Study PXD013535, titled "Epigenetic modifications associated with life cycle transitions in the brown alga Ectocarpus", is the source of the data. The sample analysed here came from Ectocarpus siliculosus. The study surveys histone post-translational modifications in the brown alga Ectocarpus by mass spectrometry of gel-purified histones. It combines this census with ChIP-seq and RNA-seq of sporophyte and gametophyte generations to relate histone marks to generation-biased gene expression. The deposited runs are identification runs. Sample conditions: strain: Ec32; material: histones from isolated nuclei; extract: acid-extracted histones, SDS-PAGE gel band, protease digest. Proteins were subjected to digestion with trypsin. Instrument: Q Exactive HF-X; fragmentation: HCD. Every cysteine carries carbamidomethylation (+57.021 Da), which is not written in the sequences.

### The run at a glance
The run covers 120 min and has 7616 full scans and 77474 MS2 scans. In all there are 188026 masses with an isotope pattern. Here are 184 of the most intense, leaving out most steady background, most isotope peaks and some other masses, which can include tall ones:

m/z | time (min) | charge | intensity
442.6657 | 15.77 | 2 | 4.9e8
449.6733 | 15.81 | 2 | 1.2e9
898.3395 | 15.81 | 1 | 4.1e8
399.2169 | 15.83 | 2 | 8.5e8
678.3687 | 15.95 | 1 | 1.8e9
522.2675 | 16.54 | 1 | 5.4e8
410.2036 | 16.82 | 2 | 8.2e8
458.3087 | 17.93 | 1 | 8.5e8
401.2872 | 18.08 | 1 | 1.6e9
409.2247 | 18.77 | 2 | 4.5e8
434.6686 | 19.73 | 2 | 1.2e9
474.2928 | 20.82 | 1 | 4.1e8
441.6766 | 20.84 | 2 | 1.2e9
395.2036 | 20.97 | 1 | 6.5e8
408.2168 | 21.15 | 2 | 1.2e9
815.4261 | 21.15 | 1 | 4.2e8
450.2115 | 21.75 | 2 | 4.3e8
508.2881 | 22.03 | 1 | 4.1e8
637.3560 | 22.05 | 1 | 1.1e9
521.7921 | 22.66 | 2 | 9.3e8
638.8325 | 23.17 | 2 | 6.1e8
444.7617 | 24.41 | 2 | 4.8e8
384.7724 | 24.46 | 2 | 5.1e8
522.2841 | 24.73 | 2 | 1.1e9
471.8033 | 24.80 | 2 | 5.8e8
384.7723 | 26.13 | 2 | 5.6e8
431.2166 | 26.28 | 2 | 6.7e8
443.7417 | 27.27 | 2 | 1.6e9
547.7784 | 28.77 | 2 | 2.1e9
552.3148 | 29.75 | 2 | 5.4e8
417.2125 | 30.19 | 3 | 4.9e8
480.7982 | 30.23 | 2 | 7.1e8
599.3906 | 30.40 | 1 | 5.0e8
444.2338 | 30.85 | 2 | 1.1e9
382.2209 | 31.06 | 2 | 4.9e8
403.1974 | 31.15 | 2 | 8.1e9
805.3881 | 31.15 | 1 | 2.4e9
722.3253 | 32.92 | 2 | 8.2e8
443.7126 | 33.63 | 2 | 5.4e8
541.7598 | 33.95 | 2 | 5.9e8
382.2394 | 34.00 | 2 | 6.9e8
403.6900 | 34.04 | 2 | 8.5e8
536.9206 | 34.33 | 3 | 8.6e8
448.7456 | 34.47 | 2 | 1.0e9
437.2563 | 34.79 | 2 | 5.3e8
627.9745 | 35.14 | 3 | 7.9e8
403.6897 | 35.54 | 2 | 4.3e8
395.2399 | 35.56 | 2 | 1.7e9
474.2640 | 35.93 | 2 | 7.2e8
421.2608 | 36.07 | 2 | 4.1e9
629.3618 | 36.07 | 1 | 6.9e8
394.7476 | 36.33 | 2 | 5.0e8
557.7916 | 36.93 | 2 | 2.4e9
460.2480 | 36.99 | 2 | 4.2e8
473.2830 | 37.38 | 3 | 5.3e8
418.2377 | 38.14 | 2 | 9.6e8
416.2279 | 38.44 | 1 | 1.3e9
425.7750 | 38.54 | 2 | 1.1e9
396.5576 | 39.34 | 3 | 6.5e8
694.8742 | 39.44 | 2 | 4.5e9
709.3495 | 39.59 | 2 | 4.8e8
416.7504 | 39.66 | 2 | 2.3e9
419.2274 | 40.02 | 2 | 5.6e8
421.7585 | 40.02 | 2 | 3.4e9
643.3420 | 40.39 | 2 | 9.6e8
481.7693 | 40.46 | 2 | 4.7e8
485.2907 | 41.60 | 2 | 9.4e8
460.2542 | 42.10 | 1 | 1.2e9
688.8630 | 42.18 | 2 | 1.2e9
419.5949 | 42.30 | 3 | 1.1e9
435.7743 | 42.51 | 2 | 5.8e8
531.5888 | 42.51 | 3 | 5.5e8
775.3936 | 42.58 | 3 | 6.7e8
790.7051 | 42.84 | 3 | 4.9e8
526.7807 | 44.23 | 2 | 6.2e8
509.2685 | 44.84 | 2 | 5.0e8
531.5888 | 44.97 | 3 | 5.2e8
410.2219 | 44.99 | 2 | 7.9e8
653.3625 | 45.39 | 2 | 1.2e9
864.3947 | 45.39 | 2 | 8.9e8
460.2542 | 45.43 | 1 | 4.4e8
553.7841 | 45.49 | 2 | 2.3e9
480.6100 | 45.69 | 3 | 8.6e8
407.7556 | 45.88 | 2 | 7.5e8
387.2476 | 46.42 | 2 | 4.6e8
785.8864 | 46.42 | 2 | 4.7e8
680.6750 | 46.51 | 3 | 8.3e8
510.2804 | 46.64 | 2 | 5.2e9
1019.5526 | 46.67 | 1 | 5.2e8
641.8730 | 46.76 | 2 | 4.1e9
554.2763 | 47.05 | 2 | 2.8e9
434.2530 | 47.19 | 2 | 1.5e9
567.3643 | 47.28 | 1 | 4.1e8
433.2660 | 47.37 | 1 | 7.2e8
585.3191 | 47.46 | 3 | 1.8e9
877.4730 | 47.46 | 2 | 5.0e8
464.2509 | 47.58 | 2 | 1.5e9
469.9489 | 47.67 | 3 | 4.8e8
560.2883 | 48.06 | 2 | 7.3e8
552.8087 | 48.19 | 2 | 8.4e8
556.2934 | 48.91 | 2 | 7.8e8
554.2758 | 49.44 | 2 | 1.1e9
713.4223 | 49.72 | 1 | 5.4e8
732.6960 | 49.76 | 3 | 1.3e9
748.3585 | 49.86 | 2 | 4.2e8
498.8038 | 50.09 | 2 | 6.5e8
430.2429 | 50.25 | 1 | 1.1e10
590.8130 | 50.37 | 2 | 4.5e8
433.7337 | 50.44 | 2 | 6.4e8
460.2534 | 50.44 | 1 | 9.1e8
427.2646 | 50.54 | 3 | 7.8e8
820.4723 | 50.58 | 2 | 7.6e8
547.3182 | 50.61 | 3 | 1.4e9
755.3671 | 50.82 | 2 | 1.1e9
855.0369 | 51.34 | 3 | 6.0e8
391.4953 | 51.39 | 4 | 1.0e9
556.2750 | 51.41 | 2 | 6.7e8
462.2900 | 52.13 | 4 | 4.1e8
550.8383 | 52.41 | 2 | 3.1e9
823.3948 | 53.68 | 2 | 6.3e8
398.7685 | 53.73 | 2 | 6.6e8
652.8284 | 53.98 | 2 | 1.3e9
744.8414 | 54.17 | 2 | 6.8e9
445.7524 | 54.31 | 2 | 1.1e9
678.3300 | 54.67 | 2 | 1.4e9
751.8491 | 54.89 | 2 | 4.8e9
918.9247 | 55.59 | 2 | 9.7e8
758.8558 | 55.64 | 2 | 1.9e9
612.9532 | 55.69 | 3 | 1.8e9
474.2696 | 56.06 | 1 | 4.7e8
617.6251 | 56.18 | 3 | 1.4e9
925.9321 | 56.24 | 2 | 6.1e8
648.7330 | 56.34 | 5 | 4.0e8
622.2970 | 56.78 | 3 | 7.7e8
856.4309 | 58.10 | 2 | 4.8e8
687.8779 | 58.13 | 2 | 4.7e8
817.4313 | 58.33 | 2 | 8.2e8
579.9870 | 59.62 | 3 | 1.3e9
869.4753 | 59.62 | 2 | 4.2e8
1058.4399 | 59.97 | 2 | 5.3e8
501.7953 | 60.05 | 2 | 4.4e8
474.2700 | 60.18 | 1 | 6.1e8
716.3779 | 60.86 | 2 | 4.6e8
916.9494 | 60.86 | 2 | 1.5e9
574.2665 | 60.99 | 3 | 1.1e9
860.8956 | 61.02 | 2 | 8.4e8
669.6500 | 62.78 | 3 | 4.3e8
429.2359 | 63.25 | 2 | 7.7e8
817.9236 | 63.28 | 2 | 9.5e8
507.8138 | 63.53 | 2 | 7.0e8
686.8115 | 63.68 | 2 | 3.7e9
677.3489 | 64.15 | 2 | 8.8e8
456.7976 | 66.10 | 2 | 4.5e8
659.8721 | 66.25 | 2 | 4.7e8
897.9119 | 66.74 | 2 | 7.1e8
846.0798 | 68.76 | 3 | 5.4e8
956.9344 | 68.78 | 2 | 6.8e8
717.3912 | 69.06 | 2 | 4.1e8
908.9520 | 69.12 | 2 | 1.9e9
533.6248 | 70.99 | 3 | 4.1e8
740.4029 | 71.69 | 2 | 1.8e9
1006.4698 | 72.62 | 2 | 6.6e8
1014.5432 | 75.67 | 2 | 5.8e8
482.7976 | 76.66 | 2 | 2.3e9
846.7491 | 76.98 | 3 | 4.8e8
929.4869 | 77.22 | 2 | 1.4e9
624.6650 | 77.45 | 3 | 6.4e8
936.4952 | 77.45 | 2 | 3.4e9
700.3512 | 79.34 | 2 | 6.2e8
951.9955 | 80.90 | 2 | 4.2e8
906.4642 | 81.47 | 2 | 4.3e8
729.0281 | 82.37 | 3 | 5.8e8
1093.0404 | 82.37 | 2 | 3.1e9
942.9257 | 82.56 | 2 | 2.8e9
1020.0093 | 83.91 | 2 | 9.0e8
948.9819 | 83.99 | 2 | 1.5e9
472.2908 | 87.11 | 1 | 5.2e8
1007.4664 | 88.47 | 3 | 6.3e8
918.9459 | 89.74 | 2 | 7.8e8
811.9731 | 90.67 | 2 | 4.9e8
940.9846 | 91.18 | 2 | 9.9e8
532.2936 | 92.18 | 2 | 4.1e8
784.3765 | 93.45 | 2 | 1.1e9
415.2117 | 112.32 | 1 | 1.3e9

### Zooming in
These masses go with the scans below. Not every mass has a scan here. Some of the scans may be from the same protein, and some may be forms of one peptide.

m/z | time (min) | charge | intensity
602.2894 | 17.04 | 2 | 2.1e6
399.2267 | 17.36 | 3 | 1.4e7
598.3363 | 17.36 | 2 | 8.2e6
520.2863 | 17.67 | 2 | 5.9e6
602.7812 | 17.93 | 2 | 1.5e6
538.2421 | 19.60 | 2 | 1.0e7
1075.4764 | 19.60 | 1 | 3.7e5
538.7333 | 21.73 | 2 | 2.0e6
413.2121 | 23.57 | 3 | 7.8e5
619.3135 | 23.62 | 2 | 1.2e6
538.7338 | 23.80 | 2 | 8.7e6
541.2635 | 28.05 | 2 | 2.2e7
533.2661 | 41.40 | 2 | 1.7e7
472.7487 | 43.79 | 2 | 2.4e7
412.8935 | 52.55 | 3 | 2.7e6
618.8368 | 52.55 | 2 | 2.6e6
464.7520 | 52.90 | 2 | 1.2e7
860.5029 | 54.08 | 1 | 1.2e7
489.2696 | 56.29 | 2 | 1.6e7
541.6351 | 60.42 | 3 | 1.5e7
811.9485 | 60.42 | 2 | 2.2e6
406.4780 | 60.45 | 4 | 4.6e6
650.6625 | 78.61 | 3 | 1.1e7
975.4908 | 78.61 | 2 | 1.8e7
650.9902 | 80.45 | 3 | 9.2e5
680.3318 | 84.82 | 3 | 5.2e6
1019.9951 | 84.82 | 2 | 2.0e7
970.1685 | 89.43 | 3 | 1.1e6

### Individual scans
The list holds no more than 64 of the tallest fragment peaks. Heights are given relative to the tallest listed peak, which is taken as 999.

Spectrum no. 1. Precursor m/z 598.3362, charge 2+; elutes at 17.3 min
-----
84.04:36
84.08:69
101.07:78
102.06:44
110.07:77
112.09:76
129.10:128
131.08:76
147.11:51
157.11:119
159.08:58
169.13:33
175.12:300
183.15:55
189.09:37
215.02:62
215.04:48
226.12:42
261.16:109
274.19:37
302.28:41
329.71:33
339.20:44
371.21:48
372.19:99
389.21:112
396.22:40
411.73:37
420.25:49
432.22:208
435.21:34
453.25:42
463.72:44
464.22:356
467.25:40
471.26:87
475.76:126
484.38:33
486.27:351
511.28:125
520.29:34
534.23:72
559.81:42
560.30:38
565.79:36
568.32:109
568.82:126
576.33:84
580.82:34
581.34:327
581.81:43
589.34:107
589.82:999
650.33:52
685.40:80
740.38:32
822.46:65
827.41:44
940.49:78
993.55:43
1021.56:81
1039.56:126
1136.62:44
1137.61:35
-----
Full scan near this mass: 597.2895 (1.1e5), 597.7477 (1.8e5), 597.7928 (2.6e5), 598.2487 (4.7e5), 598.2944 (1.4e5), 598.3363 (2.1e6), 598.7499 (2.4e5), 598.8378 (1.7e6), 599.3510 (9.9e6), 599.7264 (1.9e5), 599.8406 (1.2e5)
Interpretation: RVLSTQHQAR, almost certain
From: Molecular chaperones GRP78/BiP/KAR2, HSP70 superfamily (HSP, D7FQC8)
Peak annotations:
- immonium Q-NH3, 84.04
- immonium Q, 101.07
- immonium H, 110.07
- immonium R-NH3, 112.09
- y1-H2O, 157.11
- y1, 175.12
- b7++, 411.73
- b8-NH3++, 467.25
- b8++, 475.76
- y4, 511.28
- y9++, 520.29
- prec-H2O++, 589.34
- prec-NH3++, 589.82
- b6, 685.40
- y6, 740.38
- b7, 822.46
- y7, 827.41
- y8, 940.49
- b9, 1021.56
- y9, 1039.56

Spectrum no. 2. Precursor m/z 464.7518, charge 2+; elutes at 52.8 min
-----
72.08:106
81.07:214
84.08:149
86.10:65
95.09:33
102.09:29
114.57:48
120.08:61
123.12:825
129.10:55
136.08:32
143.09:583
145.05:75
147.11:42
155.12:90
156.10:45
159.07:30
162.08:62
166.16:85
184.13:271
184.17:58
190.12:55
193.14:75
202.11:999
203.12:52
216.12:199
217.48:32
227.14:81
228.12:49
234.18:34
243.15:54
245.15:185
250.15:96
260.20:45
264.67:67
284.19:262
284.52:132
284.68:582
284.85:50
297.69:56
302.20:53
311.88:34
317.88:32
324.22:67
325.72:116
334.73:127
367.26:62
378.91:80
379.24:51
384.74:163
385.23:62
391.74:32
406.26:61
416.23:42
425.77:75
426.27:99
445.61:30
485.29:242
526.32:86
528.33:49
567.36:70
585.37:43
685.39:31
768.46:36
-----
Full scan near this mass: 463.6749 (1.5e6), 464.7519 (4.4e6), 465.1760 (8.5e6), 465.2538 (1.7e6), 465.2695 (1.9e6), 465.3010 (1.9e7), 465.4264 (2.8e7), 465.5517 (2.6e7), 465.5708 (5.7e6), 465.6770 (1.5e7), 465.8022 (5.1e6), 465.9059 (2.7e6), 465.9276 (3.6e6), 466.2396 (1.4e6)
Interpretation: VMQYFLK, more likely than not; VMQYFIK, less likely
From: Molecular chaperones GRP78/BiP/KAR2, HSP70 superfamily (HSP, D7FQC8), if the peptide is right
Peak annotations (top candidate):
- immonium V, 72.08
- immonium K-NH3, 84.08
- immonium L/I, 86.10
- immonium F, 120.08
- y1-H2O, 129.10
- immonium Y, 136.08
- y1, 147.11
- a2, 203.12
- y2, 260.20

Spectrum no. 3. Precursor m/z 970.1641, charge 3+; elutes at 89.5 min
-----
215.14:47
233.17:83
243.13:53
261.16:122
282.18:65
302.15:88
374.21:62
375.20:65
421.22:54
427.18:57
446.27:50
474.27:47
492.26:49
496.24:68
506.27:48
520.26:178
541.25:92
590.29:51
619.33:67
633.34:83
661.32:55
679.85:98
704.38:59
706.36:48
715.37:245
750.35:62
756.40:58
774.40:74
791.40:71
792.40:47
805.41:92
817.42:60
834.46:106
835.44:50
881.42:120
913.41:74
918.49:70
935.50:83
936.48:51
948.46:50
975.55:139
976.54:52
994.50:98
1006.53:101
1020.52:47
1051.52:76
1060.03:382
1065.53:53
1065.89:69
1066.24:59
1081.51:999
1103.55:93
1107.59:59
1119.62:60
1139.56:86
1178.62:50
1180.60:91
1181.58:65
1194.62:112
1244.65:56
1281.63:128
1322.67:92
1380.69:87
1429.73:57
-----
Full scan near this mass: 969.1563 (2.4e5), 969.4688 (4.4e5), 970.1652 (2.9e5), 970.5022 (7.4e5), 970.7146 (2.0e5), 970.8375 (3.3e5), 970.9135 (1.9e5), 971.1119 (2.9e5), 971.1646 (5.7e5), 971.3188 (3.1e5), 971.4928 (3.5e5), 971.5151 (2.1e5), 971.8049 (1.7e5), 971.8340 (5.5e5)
Interpretation: EIAEAFLGKDVANAVVTVPAYFNDAQR, almost certain
From: Molecular chaperones GRP78/BiP/KAR2, HSP70 superfamily (HSP, D7FQC8)
Peak annotations:
- a2, 215.14
- FL-CO internal, 233.17
- b2, 243.13
- FL internal, 261.16
- y5++, 302.15
- y3, 374.21
- FLGK internal, 446.27
- b5-H2O, 496.24
- y9++, 541.25
- b6, 661.32
- b13++, 679.85
- b14-H2O++, 706.36
- b14++, 715.37
- y6, 750.35
- b7-H2O, 756.40
- b7, 774.40
- y7, 913.41
- y9, 1081.51
- b12, 1244.65
- y11, 1281.63
- y12, 1380.69
- b14, 1429.73

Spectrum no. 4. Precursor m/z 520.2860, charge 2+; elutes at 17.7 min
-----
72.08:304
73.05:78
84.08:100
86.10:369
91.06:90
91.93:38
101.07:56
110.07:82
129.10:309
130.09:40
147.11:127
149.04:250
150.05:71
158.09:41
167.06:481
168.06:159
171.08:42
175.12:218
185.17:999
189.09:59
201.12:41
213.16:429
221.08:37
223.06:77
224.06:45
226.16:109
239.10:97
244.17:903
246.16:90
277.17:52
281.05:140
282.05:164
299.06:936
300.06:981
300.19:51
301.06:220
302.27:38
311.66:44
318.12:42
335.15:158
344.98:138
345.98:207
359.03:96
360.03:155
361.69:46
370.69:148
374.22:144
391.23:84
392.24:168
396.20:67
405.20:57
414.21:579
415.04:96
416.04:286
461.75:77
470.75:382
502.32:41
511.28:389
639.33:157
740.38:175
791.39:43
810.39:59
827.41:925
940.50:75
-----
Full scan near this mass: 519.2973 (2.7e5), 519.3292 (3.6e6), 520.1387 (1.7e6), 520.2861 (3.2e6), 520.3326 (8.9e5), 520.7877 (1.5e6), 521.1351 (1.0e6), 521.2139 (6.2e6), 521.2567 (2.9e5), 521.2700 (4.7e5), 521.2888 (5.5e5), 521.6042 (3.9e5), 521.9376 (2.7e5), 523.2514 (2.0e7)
Compared with scan 1, this peptide measures about 156.10 Da lighter. The peaks in common include that scan's y1, y4, y6, y7 and y8.
Interpretation: VLSTQHQAR, almost certain
From: Molecular chaperones GRP78/BiP/KAR2, HSP70 superfamily (HSP, D7FQC8)
Peak annotations:
- immonium V, 72.08
- immonium L/I, 86.10
- immonium Q, 101.07
- immonium H, 110.07
- y1-NH3, 158.09
- ST-H2O internal, 171.08
- y1, 175.12
- a2, 185.17
- ST internal, 189.09
- LS internal, 201.12
- b2, 213.16
- y2, 246.16
- b3, 300.19
- y5-NH3++, 311.66
- y6-H2O++, 361.69
- y6++, 370.69
- y3, 374.22
- y7-H2O++, 405.20
- y7++, 414.21
- y8-H2O++, 461.75
- y8++, 470.75
- y4, 511.28
- y5, 639.33
- y6, 740.38
- y7-NH3, 810.39
- y7, 827.41
- y8, 940.50

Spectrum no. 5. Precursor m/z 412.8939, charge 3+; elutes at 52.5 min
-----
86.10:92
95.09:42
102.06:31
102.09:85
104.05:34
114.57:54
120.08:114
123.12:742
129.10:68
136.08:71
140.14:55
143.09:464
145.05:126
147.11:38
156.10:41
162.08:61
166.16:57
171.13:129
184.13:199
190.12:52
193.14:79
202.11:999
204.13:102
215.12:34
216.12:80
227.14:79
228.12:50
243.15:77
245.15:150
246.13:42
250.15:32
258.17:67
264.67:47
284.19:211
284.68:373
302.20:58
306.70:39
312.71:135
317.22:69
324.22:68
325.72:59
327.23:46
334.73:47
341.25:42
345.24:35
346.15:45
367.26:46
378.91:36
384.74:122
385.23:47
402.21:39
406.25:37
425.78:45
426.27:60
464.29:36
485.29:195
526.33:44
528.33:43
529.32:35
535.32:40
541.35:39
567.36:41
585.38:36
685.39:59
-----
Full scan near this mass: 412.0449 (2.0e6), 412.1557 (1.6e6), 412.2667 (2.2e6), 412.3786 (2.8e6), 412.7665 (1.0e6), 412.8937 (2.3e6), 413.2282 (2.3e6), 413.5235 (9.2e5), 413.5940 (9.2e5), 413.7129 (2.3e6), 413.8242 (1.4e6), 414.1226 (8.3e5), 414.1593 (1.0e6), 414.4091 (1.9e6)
Interpretation: MKEIAEAFLGK, highly likely
From: Molecular chaperones GRP78/BiP/KAR2, HSP70 superfamily (HSP, D7FQC8)
Peak annotations:
- immonium L/I, 86.10
- immonium E, 102.06
- immonium M, 104.05
- immonium F, 120.08
- y1-H2O, 129.10
- y1, 147.11
- y2, 204.13
- y3, 317.22
- y4, 464.29
- y5, 535.32

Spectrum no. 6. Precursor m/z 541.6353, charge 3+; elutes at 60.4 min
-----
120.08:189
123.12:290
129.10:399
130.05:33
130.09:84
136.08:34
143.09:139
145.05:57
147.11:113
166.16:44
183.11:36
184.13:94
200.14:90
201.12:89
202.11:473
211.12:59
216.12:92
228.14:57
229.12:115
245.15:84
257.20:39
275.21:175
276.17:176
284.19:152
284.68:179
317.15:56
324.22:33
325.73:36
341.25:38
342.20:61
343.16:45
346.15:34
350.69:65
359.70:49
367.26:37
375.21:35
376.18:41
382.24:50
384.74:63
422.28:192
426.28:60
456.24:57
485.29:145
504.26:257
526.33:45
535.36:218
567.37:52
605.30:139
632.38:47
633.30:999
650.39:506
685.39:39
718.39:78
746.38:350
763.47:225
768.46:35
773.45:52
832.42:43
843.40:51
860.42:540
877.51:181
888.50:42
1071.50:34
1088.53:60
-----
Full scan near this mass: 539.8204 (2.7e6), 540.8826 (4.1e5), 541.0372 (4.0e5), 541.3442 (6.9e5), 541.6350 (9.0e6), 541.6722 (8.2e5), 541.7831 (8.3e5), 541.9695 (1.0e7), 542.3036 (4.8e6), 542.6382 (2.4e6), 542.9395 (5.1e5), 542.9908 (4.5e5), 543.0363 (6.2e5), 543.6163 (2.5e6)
Interpretation: ARFEELNIDLFKK, almost certain
From: Molecular chaperones GRP78/BiP/KAR2, HSP70 superfamily (HSP, D7FQC8)
Peak annotations:
- immonium F, 120.08
- y1-H2O, 129.10
- y1-NH3, 130.09
- y1, 147.11
- LN-CO internal, 200.14
- ID-CO internal, 201.12
- b2-NH3, 211.12
- LN internal, 228.14
- ID internal, 229.12
- y2-H2O, 257.20
- y2, 275.21
- FK internal, 276.17
- b5++, 317.15
- IDL internal, 342.20
- NID internal, 343.16
- b3, 375.21
- y6++, 382.24
- y3, 422.28
- LNID internal, 456.24
- b4, 504.26
- y4, 535.36
- a5, 605.30
- y5-H2O, 632.38
- b5, 633.30
- y5, 650.39
- a6, 718.39
- b6, 746.38
- y6, 763.47
- b7-NH3, 843.40
- b7, 860.42
- y7, 877.51
- b9-NH3, 1071.50
- b9, 1088.53

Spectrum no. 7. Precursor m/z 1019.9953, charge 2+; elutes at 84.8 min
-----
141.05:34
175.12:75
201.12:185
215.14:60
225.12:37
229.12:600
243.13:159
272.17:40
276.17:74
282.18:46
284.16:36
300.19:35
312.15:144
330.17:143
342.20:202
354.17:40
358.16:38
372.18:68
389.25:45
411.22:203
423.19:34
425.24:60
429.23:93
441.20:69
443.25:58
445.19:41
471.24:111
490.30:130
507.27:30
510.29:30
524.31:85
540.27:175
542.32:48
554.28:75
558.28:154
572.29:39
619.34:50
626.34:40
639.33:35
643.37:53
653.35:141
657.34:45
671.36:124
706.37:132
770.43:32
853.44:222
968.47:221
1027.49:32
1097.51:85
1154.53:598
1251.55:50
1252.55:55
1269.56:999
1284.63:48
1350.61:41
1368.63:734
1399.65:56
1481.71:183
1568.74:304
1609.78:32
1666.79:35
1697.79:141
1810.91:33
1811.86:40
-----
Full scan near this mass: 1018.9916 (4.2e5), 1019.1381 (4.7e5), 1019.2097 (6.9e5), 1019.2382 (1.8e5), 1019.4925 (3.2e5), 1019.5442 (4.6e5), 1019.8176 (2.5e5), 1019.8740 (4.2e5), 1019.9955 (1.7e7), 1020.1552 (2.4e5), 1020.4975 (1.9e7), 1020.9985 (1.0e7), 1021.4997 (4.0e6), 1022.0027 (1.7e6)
Interpretation: VEIESLVDGEDFSETLTR, almost certain
From: Molecular chaperones GRP78/BiP/KAR2, HSP70 superfamily (HSP, D7FQC8)
Peak annotations:
- y1, 175.12
- a2, 201.12
- TL internal, 215.14
- EI-H2O internal, 225.12
- b2, 229.12
- EI internal, 243.13
- y2, 276.17
- SLV-H2O internal, 282.18
- SLV internal, 300.19
- IES-H2O internal, 312.15
- IES internal, 330.17
- b3, 342.20
- EIE-H2O internal, 354.17
- EIE internal, 372.18
- y3, 389.25
- ESLV internal, 429.23
- a4, 443.25
- b4, 471.24
- y4, 490.30
- b5-H2O, 540.27
- b5, 558.28
- y5, 619.34
- a6, 643.37
- b6-H2O, 653.35
- b6, 671.36
- y6, 706.37
- b7, 770.43
- y7, 853.44
- y8, 968.47
- y9, 1097.51
- y10, 1154.53
- y11-H2O, 1251.55
- y11-H2O iso1, 1252.55
- y11, 1269.56
- y12-H2O, 1350.61
- y12, 1368.63
- y13, 1481.71
- y14, 1568.74
- y15, 1697.79
Looks chimeric with: VTTAGPIDGSIDELYAFGGR/2 at m/z 1020.01, with y9 1027.49, y12 1284.63, y13 1399.65, y15 1609.78

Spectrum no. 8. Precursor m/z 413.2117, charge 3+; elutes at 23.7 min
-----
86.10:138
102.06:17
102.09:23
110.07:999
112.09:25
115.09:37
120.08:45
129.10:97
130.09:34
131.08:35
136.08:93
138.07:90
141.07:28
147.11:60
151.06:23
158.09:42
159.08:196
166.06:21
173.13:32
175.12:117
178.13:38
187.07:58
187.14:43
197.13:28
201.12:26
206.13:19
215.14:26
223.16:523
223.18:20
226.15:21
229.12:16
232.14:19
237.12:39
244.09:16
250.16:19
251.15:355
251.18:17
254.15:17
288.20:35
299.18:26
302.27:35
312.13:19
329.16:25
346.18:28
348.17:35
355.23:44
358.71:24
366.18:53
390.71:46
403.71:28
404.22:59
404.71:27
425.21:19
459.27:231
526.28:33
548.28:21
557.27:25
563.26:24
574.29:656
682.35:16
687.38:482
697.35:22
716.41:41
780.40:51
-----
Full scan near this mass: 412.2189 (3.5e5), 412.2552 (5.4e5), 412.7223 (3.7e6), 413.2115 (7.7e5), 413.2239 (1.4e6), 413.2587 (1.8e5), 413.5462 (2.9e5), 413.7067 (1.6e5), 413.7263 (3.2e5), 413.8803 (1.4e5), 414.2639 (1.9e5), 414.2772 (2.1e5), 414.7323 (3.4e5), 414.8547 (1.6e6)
Interpretation: DAGTISGM(ox)SVKR, highly likely
From: Molecular chaperones GRP78/BiP/KAR2, HSP70 superfamily (HSP, D7FQC8)
Peak annotations:
- immonium L/I, 86.10
- immonium R-NH3, 112.09
- y1-NH3, 158.09
- a2, 159.08
- y1, 175.12
- b2, 187.07
- b3, 244.09
- y7-CH4SO++, 358.71
- y7++, 390.71
- y10++, 526.28
- y7-CH4SO, 716.41
- y7, 780.40
Looks chimeric with: HLDLNGR/2 at m/z 412.72, with y2 232.14, b2 251.15, y3 346.18, b3 366.18, y4 459.27, y5 574.29, y6 687.38

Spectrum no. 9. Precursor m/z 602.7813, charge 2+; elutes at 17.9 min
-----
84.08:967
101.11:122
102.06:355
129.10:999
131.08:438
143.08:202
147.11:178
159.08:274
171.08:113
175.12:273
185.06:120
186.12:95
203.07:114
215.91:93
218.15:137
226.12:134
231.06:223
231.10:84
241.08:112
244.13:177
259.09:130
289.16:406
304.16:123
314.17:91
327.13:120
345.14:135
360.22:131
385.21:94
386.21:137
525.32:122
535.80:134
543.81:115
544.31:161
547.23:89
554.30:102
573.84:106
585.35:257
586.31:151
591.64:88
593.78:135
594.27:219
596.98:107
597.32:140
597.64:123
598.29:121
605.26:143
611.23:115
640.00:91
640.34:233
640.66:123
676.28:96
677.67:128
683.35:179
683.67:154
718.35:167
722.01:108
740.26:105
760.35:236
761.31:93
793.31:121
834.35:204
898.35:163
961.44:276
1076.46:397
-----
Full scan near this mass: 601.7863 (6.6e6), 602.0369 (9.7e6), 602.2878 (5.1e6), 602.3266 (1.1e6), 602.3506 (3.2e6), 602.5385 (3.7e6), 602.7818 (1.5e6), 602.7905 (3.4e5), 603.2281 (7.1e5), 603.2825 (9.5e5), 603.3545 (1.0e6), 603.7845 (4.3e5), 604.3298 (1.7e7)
Interpretation: KN(deam)GADISNDNR, almost certain
From: Molecular chaperones GRP78/BiP/KAR2, HSP70 superfamily (HSP, D7FQC8)
Peak annotations:
- immonium K-NH3, 84.08
- a1, 101.11
- y1, 175.12
- b2-H2O, 226.12
- b2, 244.13
- y2, 289.16
- prec-H2O++, 593.78
- prec-NH3++, 594.27
- y5, 605.26
- y6, 718.35
- y9, 961.44
- y10, 1076.46

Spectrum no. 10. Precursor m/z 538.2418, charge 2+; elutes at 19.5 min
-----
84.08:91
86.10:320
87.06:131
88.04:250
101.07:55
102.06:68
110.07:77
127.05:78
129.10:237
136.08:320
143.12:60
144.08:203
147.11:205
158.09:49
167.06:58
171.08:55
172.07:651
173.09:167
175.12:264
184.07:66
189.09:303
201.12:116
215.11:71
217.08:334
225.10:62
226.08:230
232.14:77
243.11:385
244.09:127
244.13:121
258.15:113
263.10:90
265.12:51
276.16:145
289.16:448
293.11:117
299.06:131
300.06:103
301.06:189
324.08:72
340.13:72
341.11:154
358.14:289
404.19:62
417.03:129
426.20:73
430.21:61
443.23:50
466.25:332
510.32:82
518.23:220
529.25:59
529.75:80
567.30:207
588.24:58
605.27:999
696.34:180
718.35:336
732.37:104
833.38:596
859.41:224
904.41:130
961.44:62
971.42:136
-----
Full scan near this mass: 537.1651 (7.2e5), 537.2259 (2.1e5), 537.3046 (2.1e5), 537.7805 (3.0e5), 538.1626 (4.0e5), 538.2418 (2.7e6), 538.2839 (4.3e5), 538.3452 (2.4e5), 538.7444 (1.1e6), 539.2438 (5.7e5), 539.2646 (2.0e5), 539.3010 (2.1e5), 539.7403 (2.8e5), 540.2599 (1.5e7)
Compared with scan 9, the neutral mass is about 129.08 Da lighter. Recurring here: that scan's y1, y2, y5, y6 and y9.
Interpretation: NGADISNDNR, almost certain
From: Molecular chaperones GRP78/BiP/KAR2, HSP70 superfamily (HSP, D7FQC8)
Peak annotations:
- immonium L/I, 86.10
- a1, 87.06
- immonium D, 88.04
- a2, 144.08
- y1-NH3, 158.09
- b2, 172.07
- y1, 175.12
- IS internal, 201.12
- a3, 215.11
- b3-H2O, 225.10
- b3-NH3, 226.08
- b3, 243.11
- GAD internal, 244.09
- y2, 289.16
- b4-H2O, 340.13
- b4-NH3, 341.11
- b4, 358.14
- y3, 404.19
- y4, 518.23
- y5-NH3, 588.24
- y5, 605.27
- y6, 718.35
- y7, 833.38
- y8, 904.41
- y9, 961.44

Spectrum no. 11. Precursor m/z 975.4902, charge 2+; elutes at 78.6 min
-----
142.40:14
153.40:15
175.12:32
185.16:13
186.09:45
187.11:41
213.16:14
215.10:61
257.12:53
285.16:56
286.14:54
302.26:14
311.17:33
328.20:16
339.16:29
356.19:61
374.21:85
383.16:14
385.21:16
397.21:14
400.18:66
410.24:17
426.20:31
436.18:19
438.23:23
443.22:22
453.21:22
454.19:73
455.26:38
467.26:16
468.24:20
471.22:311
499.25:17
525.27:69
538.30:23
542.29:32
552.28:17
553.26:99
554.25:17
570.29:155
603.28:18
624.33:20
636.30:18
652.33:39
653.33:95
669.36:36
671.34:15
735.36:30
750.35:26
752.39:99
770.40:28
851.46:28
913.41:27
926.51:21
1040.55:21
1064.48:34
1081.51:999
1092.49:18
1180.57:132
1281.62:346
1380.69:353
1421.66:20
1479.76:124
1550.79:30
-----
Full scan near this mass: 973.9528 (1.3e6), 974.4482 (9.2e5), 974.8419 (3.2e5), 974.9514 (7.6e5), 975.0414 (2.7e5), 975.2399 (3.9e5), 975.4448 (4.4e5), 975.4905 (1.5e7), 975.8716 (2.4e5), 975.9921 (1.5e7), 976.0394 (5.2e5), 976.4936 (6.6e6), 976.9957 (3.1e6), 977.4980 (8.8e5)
Against scan 3, this peptide measures about 958.50 Da lighter. The peaks in common include scan 3's y3, y6, y7, y9, y11 and y12. Moved by the same mass: that scan's b12 to 286.14 (b3 here), b14 to 471.22 (b5 here).
Interpretation: DVANAVVTVPAYFNDAQR, almost certain
From: Molecular chaperones GRP78/BiP/KAR2, HSP70 superfamily (HSP, D7FQC8)
Peak annotations:
- y1, 175.12
- AN internal, 186.09
- a2, 187.11
- b2, 215.10
- ANA internal, 257.12
- VAN internal, 285.16
- b3, 286.14
- VANA internal, 356.19
- y3, 374.21
- b4-NH3, 383.16
- b4, 400.18
- a5, 443.22
- b5-H2O, 453.21
- b5-NH3, 454.19
- b5, 471.22
- a6, 542.29
- b6-H2O, 552.28
- b6-NH3, 553.26
- b6, 570.29
- y5, 603.28
- b7-NH3, 652.33
- b7, 669.36
- y6, 750.35
- b8-H2O, 752.39
- b8, 770.40
- b9-H2O, 851.46
- y7, 913.41
- y9-NH3, 1064.48
- y9, 1081.51
- y10, 1180.57
- y11, 1281.62
- y12, 1380.69
- y13, 1479.76
- y14, 1550.79

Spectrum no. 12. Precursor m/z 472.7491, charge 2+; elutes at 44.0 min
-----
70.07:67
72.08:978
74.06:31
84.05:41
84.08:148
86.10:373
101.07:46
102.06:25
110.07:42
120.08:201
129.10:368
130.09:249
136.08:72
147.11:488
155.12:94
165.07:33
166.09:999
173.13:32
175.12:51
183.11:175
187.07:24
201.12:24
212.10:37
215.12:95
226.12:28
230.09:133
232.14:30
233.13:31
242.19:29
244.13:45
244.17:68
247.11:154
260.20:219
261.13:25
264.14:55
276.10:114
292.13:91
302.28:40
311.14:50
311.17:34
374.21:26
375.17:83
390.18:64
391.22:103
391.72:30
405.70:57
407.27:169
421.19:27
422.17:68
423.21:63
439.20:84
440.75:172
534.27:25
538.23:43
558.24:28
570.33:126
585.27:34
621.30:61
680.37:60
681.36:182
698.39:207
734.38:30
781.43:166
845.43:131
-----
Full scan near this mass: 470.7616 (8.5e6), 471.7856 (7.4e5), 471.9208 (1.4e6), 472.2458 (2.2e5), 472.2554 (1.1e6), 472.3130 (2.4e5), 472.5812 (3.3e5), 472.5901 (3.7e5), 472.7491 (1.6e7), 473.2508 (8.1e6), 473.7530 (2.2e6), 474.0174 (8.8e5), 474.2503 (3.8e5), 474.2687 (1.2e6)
Interpretation: VM(ox)QYFLK, more likely than not; VM(ox)QYFIK, less likely
From: Molecular chaperones GRP78/BiP/KAR2, HSP70 superfamily (HSP, D7FQC8)
Peak annotations (top candidate):
- immonium V, 72.08
- immonium Q-NH3, 84.05
- immonium K-NH3, 84.08
- immonium L/I, 86.10
- immonium Q, 101.07
- immonium F, 120.08
- y1-H2O, 129.10
- y1-NH3, 130.09
- immonium Y, 136.08
- y1, 147.11
- b2-CH4SO, 183.11
- y2-H2O, 242.19
- b2, 247.11
- y2, 260.20
- QY-CO internal, 264.14
- M(ox)Q internal, 276.10
- QY internal, 292.13
- YF internal, 311.14
- b3-CH4SO, 311.17
- b3, 375.17
- y6-CH4SO++, 391.22
- y3, 407.27
- y6++, 423.21
- QYF internal, 439.20
- prec-CH4SO++, 440.75
- b4, 538.23
- y4, 570.33
- b5-CH4SO, 621.30
- y5-NH3, 681.36
- y5, 698.39
- b6-CH4SO, 734.38
- y6-CH4SO, 781.43
- y6, 845.43

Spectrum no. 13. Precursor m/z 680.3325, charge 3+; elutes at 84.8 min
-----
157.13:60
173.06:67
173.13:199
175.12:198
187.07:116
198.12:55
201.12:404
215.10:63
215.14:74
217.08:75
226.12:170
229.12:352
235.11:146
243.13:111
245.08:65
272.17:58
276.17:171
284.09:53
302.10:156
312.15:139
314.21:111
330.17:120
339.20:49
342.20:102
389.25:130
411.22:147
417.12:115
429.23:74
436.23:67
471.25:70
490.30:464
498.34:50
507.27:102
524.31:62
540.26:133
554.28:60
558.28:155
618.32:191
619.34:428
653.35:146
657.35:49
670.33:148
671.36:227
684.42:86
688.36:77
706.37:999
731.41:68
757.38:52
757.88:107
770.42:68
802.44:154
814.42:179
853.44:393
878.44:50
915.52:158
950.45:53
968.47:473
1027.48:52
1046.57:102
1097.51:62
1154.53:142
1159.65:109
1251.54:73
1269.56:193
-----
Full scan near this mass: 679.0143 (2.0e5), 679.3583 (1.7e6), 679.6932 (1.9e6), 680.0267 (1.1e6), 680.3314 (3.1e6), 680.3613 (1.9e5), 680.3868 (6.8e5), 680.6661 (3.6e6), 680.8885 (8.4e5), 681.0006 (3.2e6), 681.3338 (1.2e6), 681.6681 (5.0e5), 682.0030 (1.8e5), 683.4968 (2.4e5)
Same neutral mass as scan 7, at another charge and at about the same time. Shared peaks include scan 7's y4, y5, y6, y7, y8, y9, y10 and y11.
Interpretation: VEIESLVDGEDFSETLTR, almost certain
From: Molecular chaperones GRP78/BiP/KAR2, HSP70 superfamily (HSP, D7FQC8)
Peak annotations:
- DG internal, 173.06
- y1, 175.12
- GE internal, 187.07
- a2, 201.12
- VD internal, 215.10
- TL internal, 215.14
- ES internal, 217.08
- b2, 229.12
- FS internal, 235.11
- EI internal, 243.13
- ED internal, 245.08
- y2, 276.17
- DGE-H2O internal, 284.09
- DGE internal, 302.10
- IES-H2O internal, 312.15
- a3, 314.21
- IES internal, 330.17
- b3, 342.20
- y3, 389.25
- DGED internal, 417.12
- ESLV internal, 429.23
- b4, 471.25
- y4, 490.30
- b5-H2O, 540.26
- b5, 558.28
- y5, 619.34
- b6-H2O, 653.35
- b6, 671.36
- y6-H2O, 688.36
- y6, 706.37
- b7, 770.42
- y7, 853.44
- y8-H2O, 950.45
- y8, 968.47
- y9, 1097.51
- y10, 1154.53
- y11-H2O, 1251.54
- y11, 1269.56
Looks chimeric with: TVLMLADQLLSR/2 at m/z 680.39, with y6 731.41, y7 802.44, y8 915.52, y9 1046.57, y10 1159.65

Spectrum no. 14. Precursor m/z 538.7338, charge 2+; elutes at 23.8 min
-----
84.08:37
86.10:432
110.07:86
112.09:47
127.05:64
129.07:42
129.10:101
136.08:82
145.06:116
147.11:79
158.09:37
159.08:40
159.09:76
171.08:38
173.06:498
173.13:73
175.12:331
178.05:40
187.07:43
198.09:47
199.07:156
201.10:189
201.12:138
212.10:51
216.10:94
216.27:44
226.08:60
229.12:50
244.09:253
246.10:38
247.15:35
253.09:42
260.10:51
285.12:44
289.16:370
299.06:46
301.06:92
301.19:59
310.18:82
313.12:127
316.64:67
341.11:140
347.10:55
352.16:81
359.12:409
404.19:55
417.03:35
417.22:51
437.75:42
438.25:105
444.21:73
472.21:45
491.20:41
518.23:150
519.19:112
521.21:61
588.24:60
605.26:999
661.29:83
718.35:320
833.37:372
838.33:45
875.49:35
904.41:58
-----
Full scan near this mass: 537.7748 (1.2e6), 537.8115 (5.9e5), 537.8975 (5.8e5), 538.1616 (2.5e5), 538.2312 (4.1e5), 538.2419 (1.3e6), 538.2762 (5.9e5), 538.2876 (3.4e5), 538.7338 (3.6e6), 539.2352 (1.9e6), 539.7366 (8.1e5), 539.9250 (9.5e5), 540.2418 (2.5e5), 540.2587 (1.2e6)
Compared with scan 10, the neutral mass is about 0.98 Da heavier. Recurring here: scan 10's y1, y2, y3, y4, y5, y6, y7 and y8. Shifted by that mass: that scan's b2 to 173.06, b3 to 244.09, b4 to 359.12.
Interpretation: N(deam)GADISNDNR, almost certain
From: Molecular chaperones GRP78/BiP/KAR2, HSP70 superfamily (HSP, D7FQC8)
Peak annotations:
- immonium L/I, 86.10
- immonium R-NH3, 112.09
- GA internal, 129.07
- a2, 145.06
- y1-NH3, 158.09
- AD-CO internal, 159.08
- b2, 173.06
- IS-CO internal, 173.13
- y1, 175.12
- AD internal, 187.07
- IS internal, 201.12
- a3, 216.10
- b3-H2O, 226.08
- DI internal, 229.12
- b3, 244.09
- y2, 289.16
- b4-H2O, 341.11
- b4, 359.12
- y3, 404.19
- a5, 444.21
- b5, 472.21
- y4, 518.23
- y5-NH3, 588.24
- y5, 605.26
- y6, 718.35
- y7, 833.37
- y8, 904.41

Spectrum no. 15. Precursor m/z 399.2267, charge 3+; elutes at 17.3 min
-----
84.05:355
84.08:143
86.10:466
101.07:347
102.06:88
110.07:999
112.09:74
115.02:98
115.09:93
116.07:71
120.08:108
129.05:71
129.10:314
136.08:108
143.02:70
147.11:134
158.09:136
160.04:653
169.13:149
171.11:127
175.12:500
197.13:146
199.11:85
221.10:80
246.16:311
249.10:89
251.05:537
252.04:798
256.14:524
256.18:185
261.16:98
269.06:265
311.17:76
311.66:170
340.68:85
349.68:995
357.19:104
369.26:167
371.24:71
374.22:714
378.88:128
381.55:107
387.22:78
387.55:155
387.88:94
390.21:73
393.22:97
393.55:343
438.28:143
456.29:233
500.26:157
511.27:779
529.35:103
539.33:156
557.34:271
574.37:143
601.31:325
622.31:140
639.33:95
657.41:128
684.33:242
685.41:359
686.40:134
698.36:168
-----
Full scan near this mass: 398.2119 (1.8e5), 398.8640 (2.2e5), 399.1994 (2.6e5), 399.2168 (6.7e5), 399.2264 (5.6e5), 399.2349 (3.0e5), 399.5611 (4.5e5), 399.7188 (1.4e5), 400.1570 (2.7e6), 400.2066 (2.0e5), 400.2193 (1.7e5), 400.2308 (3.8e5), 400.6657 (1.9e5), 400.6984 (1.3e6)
The same neutral mass as scan 1, in a different charge state and at about the same time. Shared peaks include that scan's b6, y1 and y4.
Interpretation: RVLSTQHQAR, almost certain
From: Molecular chaperones GRP78/BiP/KAR2, HSP70 superfamily (HSP, D7FQC8)
Peak annotations:
- immonium Q-NH3, 84.05
- immonium L/I, 86.10
- immonium Q, 101.07
- immonium H, 110.07
- immonium R-NH3, 112.09
- b2-NH3++, 120.08
- y1-NH3, 158.09
- y1, 175.12
- y2, 246.16
- y4++, 256.14
- b2, 256.18
- y5-NH3++, 311.66
- y3-NH3, 357.19
- b3, 369.26
- y3, 374.22
- prec-H2O+++, 393.22
- prec-NH3+++, 393.55
- b4-H2O, 438.28
- b4, 456.29
- y4, 511.27
- a5, 529.35
- b5-H2O, 539.33
- b5, 557.34
- y5-NH3, 622.31
- y5, 639.33
- a6, 657.41
- b6, 685.41

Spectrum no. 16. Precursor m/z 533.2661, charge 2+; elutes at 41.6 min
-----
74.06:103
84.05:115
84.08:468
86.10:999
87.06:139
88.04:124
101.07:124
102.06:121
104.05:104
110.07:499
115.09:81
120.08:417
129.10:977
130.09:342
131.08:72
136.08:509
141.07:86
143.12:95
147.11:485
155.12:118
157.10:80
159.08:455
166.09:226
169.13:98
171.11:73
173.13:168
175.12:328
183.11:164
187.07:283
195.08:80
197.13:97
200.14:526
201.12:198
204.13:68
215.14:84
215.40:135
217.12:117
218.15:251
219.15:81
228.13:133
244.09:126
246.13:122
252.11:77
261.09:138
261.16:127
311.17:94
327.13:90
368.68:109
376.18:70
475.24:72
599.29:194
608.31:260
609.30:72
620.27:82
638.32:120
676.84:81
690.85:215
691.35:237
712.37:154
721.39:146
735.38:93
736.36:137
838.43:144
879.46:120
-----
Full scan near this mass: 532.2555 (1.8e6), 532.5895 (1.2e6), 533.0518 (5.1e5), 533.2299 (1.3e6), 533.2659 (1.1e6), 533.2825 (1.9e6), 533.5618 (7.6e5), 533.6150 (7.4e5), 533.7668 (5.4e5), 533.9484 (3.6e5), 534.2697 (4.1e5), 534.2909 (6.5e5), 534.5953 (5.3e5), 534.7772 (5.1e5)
Relative to scan 8, the neutral mass is about 172.10 Da lighter. Shared peaks include that scan's b2 and b3. Moved by the same mass: scan 8's y7 to 608.31 (y6 here).
Interpretation: DAGTISGMSVK, almost certain
From: Molecular chaperones GRP78/BiP/KAR2, HSP70 superfamily (HSP, D7FQC8)
Peak annotations:
- immonium T, 74.06
- immonium K-NH3, 84.08
- immonium L/I, 86.10
- a1, 88.04
- immonium M, 104.05
- y1-H2O, 129.10
- y1-NH3, 130.09
- y1, 147.11
- a2, 159.08
- b2, 187.07
- b3, 244.09
- b4-H2O, 327.13
- y6, 608.31
- y7, 721.39
- y9, 879.46

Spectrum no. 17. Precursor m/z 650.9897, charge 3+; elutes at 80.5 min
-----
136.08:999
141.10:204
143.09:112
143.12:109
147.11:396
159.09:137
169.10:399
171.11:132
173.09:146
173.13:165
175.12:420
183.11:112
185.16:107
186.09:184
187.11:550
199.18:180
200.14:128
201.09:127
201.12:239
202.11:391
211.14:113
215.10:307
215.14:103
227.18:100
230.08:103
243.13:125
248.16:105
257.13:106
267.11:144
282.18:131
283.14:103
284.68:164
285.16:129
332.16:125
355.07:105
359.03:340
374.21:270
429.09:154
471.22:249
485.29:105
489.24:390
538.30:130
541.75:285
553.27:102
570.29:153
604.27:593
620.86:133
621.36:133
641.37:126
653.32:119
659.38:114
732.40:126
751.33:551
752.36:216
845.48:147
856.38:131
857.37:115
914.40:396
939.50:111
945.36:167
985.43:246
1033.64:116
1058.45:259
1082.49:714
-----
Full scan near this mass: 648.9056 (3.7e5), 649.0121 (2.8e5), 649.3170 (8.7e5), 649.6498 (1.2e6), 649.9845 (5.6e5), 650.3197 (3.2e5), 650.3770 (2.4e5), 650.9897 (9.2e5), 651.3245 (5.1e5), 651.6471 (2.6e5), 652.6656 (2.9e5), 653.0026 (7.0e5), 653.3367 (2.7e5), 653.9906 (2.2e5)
Against scan 11, the neutral mass is about 0.98 Da heavier. The peaks in common include that scan's b2, b5, b6, y1 and y3. Moved by the same mass: scan 11's y5 to 604.27, y6 to 751.33, y7 to 914.40, y9 to 1082.49.
Interpretation: DVANAVVTVPAYFN(deam)DAQR, almost certain
From: Molecular chaperones GRP78/BiP/KAR2, HSP70 superfamily (HSP, D7FQC8)
Peak annotations:
- immonium Y, 136.08
- PA-CO internal, 141.10
- VA-CO internal, 143.12
- PA internal, 169.10
- VA internal, 171.11
- VT-CO internal, 173.13
- y1, 175.12
- VT-H2O internal, 183.11
- AN internal, 186.09
- a2, 187.11
- VT internal, 201.12
- b2, 215.10
- ANA internal, 257.13
- VAN internal, 285.16
- PAY internal, 332.16
- y3, 374.21
- b5, 471.22
- y4, 489.24
- y9++, 541.75
- b6, 570.29
- y5, 604.27
- y6, 751.33
- y7, 914.40
- y8, 985.43
- y9, 1082.49

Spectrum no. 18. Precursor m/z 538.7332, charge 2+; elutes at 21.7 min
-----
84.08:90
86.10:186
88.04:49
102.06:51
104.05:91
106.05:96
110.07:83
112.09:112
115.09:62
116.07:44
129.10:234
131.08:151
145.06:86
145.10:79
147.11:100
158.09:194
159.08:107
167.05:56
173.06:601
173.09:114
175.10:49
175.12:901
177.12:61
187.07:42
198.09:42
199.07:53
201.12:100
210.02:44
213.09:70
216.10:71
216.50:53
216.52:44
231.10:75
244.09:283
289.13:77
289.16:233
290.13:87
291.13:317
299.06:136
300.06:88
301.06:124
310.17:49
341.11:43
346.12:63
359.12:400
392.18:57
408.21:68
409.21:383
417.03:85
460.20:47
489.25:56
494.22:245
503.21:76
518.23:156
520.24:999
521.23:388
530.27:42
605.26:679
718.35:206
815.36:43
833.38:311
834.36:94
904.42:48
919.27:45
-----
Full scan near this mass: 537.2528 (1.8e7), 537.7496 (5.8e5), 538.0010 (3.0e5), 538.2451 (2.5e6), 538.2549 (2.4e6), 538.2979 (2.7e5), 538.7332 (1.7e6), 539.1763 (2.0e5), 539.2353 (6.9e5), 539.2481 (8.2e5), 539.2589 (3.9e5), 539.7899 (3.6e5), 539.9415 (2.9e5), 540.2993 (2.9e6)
The same precursor as scan 14, but 2 min earlier. Recurring here: scan 14's b3, b4, y1, y2, y4, y5, y6 and y7.
Interpretation: N(deam)GADISNDNR, almost certain
From: Molecular chaperones GRP78/BiP/KAR2, HSP70 superfamily (HSP, D7FQC8)
Peak annotations:
- immonium L/I, 86.10
- a1, 88.04
- immonium R-NH3, 112.09
- a2, 145.06
- y1-NH3, 158.09
- AD-CO internal, 159.08
- b2, 173.06
- y1, 175.12
- AD internal, 187.07
- IS internal, 201.12
- a3, 216.10
- b3, 244.09
- y2, 289.16
- b4-H2O, 341.11
- b4, 359.12
- y4, 518.23
- y5, 605.26
- y6, 718.35
- y7-H2O, 815.36
- y7, 833.38

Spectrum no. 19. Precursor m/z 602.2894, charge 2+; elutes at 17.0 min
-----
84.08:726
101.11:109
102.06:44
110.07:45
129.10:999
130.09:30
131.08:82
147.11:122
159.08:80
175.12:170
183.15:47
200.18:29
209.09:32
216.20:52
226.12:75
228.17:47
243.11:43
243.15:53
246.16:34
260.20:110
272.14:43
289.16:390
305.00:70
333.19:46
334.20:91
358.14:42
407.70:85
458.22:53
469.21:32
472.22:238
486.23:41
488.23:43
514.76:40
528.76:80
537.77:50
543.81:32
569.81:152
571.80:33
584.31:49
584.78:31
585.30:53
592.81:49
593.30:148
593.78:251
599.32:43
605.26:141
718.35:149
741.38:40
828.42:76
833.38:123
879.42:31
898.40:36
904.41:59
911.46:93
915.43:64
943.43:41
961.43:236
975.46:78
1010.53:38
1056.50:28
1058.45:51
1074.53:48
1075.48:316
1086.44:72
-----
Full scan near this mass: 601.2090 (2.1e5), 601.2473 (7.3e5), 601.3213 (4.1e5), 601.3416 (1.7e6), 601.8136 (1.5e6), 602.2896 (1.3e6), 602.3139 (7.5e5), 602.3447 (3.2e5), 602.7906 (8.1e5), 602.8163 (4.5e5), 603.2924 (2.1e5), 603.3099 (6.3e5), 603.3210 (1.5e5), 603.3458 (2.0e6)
Compared with scan 9, the neutral mass is about 0.98 Da lighter. The peaks in common include that scan's y1, y2, y5, y6 and y9. Shifted by that mass: scan 9's b2 to 243.15, y10 to 1075.48.
Interpretation: KNGADISNDNR, almost certain
From: Molecular chaperones GRP78/BiP/KAR2, HSP70 superfamily (HSP, D7FQC8)
Peak annotations:
- immonium K-NH3, 84.08
- a1, 101.11
- y1, 175.12
- b2-NH3, 226.12
- NGA internal, 243.11
- b2, 243.15
- y2-NH3, 272.14
- y2, 289.16
- NGAD internal, 358.14
- b5-NH3, 469.21
- y9-H2O++, 472.22
- b5, 486.23
- prec-NH3++, 593.78
- b6, 599.32
- y5, 605.26
- y6, 718.35
- y7, 833.38
- b9-NH3, 898.40
- y8, 904.41
- b9, 915.43
- y9-H2O, 943.43
- y9, 961.43
- y10-NH3, 1058.45
- y10, 1075.48

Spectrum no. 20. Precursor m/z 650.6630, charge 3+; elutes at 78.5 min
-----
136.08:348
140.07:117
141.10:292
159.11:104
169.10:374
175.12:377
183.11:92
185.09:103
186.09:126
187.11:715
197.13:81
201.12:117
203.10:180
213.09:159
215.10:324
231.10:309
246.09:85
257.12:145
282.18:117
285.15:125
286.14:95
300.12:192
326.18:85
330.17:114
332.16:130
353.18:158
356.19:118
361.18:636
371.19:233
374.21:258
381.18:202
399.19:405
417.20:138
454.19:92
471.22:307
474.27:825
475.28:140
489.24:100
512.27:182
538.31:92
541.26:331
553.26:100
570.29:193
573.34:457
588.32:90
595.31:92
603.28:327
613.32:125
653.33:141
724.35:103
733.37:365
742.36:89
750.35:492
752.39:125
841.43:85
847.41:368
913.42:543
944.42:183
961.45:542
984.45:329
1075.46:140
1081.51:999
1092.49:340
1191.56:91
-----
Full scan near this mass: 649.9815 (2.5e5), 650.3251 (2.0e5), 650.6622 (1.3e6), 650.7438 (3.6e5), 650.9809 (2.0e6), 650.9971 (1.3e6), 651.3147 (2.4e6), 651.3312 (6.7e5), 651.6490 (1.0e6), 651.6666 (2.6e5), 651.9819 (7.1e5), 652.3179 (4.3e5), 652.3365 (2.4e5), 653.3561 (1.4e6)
Same neutral mass as scan 11, at another charge and at about the same time. Shared peaks include that scan's b5, b6, y1, y3, y5, y6, y7 and y9.
Interpretation: DVANAVVTVPAYFNDAQR, almost certain
From: Molecular chaperones GRP78/BiP/KAR2, HSP70 superfamily (HSP, D7FQC8)
Peak annotations:
- immonium Y, 136.08
- y1, 175.12
- a2, 187.11
- b2, 215.10
- ANA internal, 257.12
- VAN internal, 285.15
- b3, 286.14
- PAY internal, 332.16
- VANA internal, 356.19
- y3, 374.21
- b5-NH3, 454.19
- b5, 471.22
- y4, 489.24
- y9++, 541.26
- b6-NH3, 553.26
- b6, 570.29
- y5, 603.28
- y6, 750.35
- b8-H2O, 752.39
- y7, 913.42
- y8, 984.45
- y9, 1081.51
Looks chimeric with: ETSVITEVMNNCVLGER/3 at m/z 650.98, with b2 231.10, y3 361.18, b4 417.20, y4 474.27, y5 573.34, y6 733.37, y7 847.41, y8 961.45, y9 1092.49, y10 1191.56

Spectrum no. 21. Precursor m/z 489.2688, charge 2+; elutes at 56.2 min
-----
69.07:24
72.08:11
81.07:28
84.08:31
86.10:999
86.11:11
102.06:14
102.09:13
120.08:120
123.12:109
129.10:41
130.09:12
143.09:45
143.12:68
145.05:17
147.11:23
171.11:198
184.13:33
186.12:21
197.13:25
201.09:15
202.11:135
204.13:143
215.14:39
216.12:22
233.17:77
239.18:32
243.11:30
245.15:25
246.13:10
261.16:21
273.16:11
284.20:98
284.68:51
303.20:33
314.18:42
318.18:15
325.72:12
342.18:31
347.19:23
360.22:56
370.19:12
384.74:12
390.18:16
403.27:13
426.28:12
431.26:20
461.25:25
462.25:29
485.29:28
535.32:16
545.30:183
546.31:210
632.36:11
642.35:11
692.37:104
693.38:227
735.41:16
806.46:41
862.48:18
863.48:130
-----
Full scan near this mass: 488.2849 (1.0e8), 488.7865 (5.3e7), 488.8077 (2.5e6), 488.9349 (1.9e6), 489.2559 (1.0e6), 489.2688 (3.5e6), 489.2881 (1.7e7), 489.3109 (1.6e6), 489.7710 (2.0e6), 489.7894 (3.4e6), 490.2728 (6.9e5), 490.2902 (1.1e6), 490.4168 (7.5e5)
Relative to scan 5, this peptide measures about 259.14 Da lighter. Shared peaks include scan 5's y1, y2 and y5.
Interpretation: EIAEAFLGK, almost certain
From: Molecular chaperones GRP78/BiP/KAR2, HSP70 superfamily (HSP, D7FQC8)
Peak annotations:
- immonium K-NH3, 84.08
- immonium L/I, 86.10
- a1, 102.06
- immonium F, 120.08
- y1-H2O, 129.10
- y1-NH3, 130.09
- y1, 147.11
- y2-H2O, 186.12
- y2, 204.13
- a2, 215.14
- FLG internal, 318.18
- y5, 535.32
- y7, 735.41

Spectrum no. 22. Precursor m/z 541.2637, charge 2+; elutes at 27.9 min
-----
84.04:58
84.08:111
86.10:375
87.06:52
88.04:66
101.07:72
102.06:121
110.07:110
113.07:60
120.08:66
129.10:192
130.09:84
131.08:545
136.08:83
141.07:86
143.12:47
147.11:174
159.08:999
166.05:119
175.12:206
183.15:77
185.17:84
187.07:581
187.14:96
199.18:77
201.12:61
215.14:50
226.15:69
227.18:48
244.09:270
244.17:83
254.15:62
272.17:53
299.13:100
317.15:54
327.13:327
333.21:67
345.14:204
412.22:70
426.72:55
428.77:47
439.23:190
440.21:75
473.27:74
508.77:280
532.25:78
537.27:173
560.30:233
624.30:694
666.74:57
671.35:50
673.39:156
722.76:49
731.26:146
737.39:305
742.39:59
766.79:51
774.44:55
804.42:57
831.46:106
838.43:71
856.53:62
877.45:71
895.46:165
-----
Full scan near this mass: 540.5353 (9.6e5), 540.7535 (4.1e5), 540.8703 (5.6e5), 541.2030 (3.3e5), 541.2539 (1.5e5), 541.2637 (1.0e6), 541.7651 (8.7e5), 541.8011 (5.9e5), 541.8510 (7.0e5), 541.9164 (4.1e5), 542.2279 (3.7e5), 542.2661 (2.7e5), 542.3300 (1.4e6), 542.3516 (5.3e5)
Compared with scan 16, the neutral mass is about 16.00 Da heavier. Shared peaks include scan 16's b2, b3 and y1. Moved by the same mass: that scan's y6 to 624.30, y7 to 737.39, y9 to 895.46.
Interpretation: DAGTISGM(ox)SVK, almost certain
From: Molecular chaperones GRP78/BiP/KAR2, HSP70 superfamily (HSP, D7FQC8)
Peak annotations:
- immonium K-NH3, 84.08
- immonium L/I, 86.10
- a1, 88.04
- y1-H2O, 129.10
- y1-NH3, 130.09
- y1, 147.11
- a2, 159.08
- b2, 187.07
- TI-CO internal, 187.14
- IS internal, 201.12
- TI internal, 215.14
- b3, 244.09
- a4, 317.15
- b4-H2O, 327.13
- y3, 333.21
- b4, 345.14
- y9-H2O++, 439.23
- b5-H2O, 440.21
- y5-CH4SO, 473.27
- prec-H2O++, 532.25
- y5, 537.27
- y6-CH4SO, 560.30
- y6, 624.30
- y7-CH4SO, 673.39
- y7, 737.39
- y8-CH4SO, 774.44
- y9-CH4SO, 831.46
- y8, 838.43
- y9-H2O, 877.45
- y9, 895.46

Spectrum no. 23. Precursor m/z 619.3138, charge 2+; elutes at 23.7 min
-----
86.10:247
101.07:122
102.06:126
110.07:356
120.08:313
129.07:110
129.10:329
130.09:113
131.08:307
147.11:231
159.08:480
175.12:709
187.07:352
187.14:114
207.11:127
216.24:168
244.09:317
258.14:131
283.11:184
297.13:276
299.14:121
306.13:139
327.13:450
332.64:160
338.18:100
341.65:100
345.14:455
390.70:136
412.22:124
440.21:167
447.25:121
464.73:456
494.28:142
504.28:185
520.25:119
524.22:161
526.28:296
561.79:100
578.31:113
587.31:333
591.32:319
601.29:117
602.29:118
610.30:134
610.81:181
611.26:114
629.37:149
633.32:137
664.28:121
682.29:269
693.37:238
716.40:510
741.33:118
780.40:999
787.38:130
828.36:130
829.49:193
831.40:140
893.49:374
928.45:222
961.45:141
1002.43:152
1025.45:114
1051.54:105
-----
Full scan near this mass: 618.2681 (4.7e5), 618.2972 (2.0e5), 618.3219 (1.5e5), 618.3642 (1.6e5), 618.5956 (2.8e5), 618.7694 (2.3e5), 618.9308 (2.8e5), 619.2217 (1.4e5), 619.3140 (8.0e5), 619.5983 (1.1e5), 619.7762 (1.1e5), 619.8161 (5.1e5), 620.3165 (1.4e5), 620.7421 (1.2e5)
The same neutral mass as scan 8, in a different charge state and at about the same time. Recurring here: that scan's b2, b3, y1, y7, y7++ and y10++.
Interpretation: DAGTISGM(ox)SVKR, almost certain
From: Molecular chaperones GRP78/BiP/KAR2, HSP70 superfamily (HSP, D7FQC8)
Peak annotations:
- immonium L/I, 86.10
- AG-CO internal, 101.07
- AG internal, 129.07
- a2, 159.08
- y1, 175.12
- b2, 187.07
- b3, 244.09
- ISG internal, 258.14
- b4-H2O, 327.13
- y6-H2O++, 338.18
- b4, 345.14
- y7++, 390.70
- b5-H2O, 440.21
- y8++, 447.25
- y10-CH4SO++, 494.28
- y10++, 526.28
- prec-CH4SO++, 587.31
- prec-H2O++, 610.30
- y6, 693.37
- y7-CH4SO, 716.40
- y7, 780.40
- y8-CH4SO, 829.49
- y8, 893.49
- y10, 1051.54

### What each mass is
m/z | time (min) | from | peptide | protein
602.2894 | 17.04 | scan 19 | KNGADISNDNR | HSP
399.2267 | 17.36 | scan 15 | RVLSTQHQAR | HSP
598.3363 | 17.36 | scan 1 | RVLSTQHQAR | HSP
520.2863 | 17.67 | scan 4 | VLSTQHQAR | HSP
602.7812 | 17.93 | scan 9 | KN(deam)GADISNDNR | HSP
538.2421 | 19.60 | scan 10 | NGADISNDNR | HSP
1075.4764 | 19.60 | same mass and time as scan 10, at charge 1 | NGADISNDNR | HSP
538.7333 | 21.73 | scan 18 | N(deam)GADISNDNR | HSP
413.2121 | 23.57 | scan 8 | DAGTISGM(ox)SVKR | HSP
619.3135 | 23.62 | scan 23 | DAGTISGM(ox)SVKR | HSP
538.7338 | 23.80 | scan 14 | N(deam)GADISNDNR | HSP
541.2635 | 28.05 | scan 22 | DAGTISGM(ox)SVK | HSP
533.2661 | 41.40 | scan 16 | DAGTISGMSVK | HSP
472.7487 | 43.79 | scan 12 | VM(ox)QYFLK (I or L uncertain) | HSP
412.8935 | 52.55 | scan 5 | MKEIAEAFLGK | HSP
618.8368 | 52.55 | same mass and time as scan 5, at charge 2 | MKEIAEAFLGK | HSP
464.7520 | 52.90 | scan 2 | VMQYFLK (uncertain) | HSP, if the peptide is right
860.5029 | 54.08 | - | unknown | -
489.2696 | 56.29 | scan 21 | EIAEAFLGK | HSP
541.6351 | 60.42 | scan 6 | ARFEELNIDLFKK | HSP
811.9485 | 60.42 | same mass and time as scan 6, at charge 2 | ARFEELNIDLFKK | HSP
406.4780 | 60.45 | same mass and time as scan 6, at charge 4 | ARFEELNIDLFKK | HSP
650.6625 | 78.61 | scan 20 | DVANAVVTVPAYFNDAQR | HSP
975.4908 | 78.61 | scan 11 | DVANAVVTVPAYFNDAQR | HSP
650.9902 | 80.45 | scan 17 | DVANAVVTVPAYFN(deam)DAQR | HSP
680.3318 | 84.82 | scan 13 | VEIESLVDGEDFSETLTR | HSP
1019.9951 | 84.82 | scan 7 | VEIESLVDGEDFSETLTR | HSP
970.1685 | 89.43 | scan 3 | EIAEAFLGKDVANAVVTVPAYFNDAQR | HSP

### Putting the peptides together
- Scans 1, 3, 4, 5, 6, 7, 8, 9, 10, 11, 12, 13, 14, 15, 16, 17, 18, 19, 20, 21, 22 and 23: 13 peptides of Molecular chaperones GRP78/BiP/KAR2, HSP70 superfamily (HSP, D7FQC8). These scans cover residues 154-182, 187-198, 262-268, 273-283 and 297-337 of its 657 residues. Scan 2 may belong here too.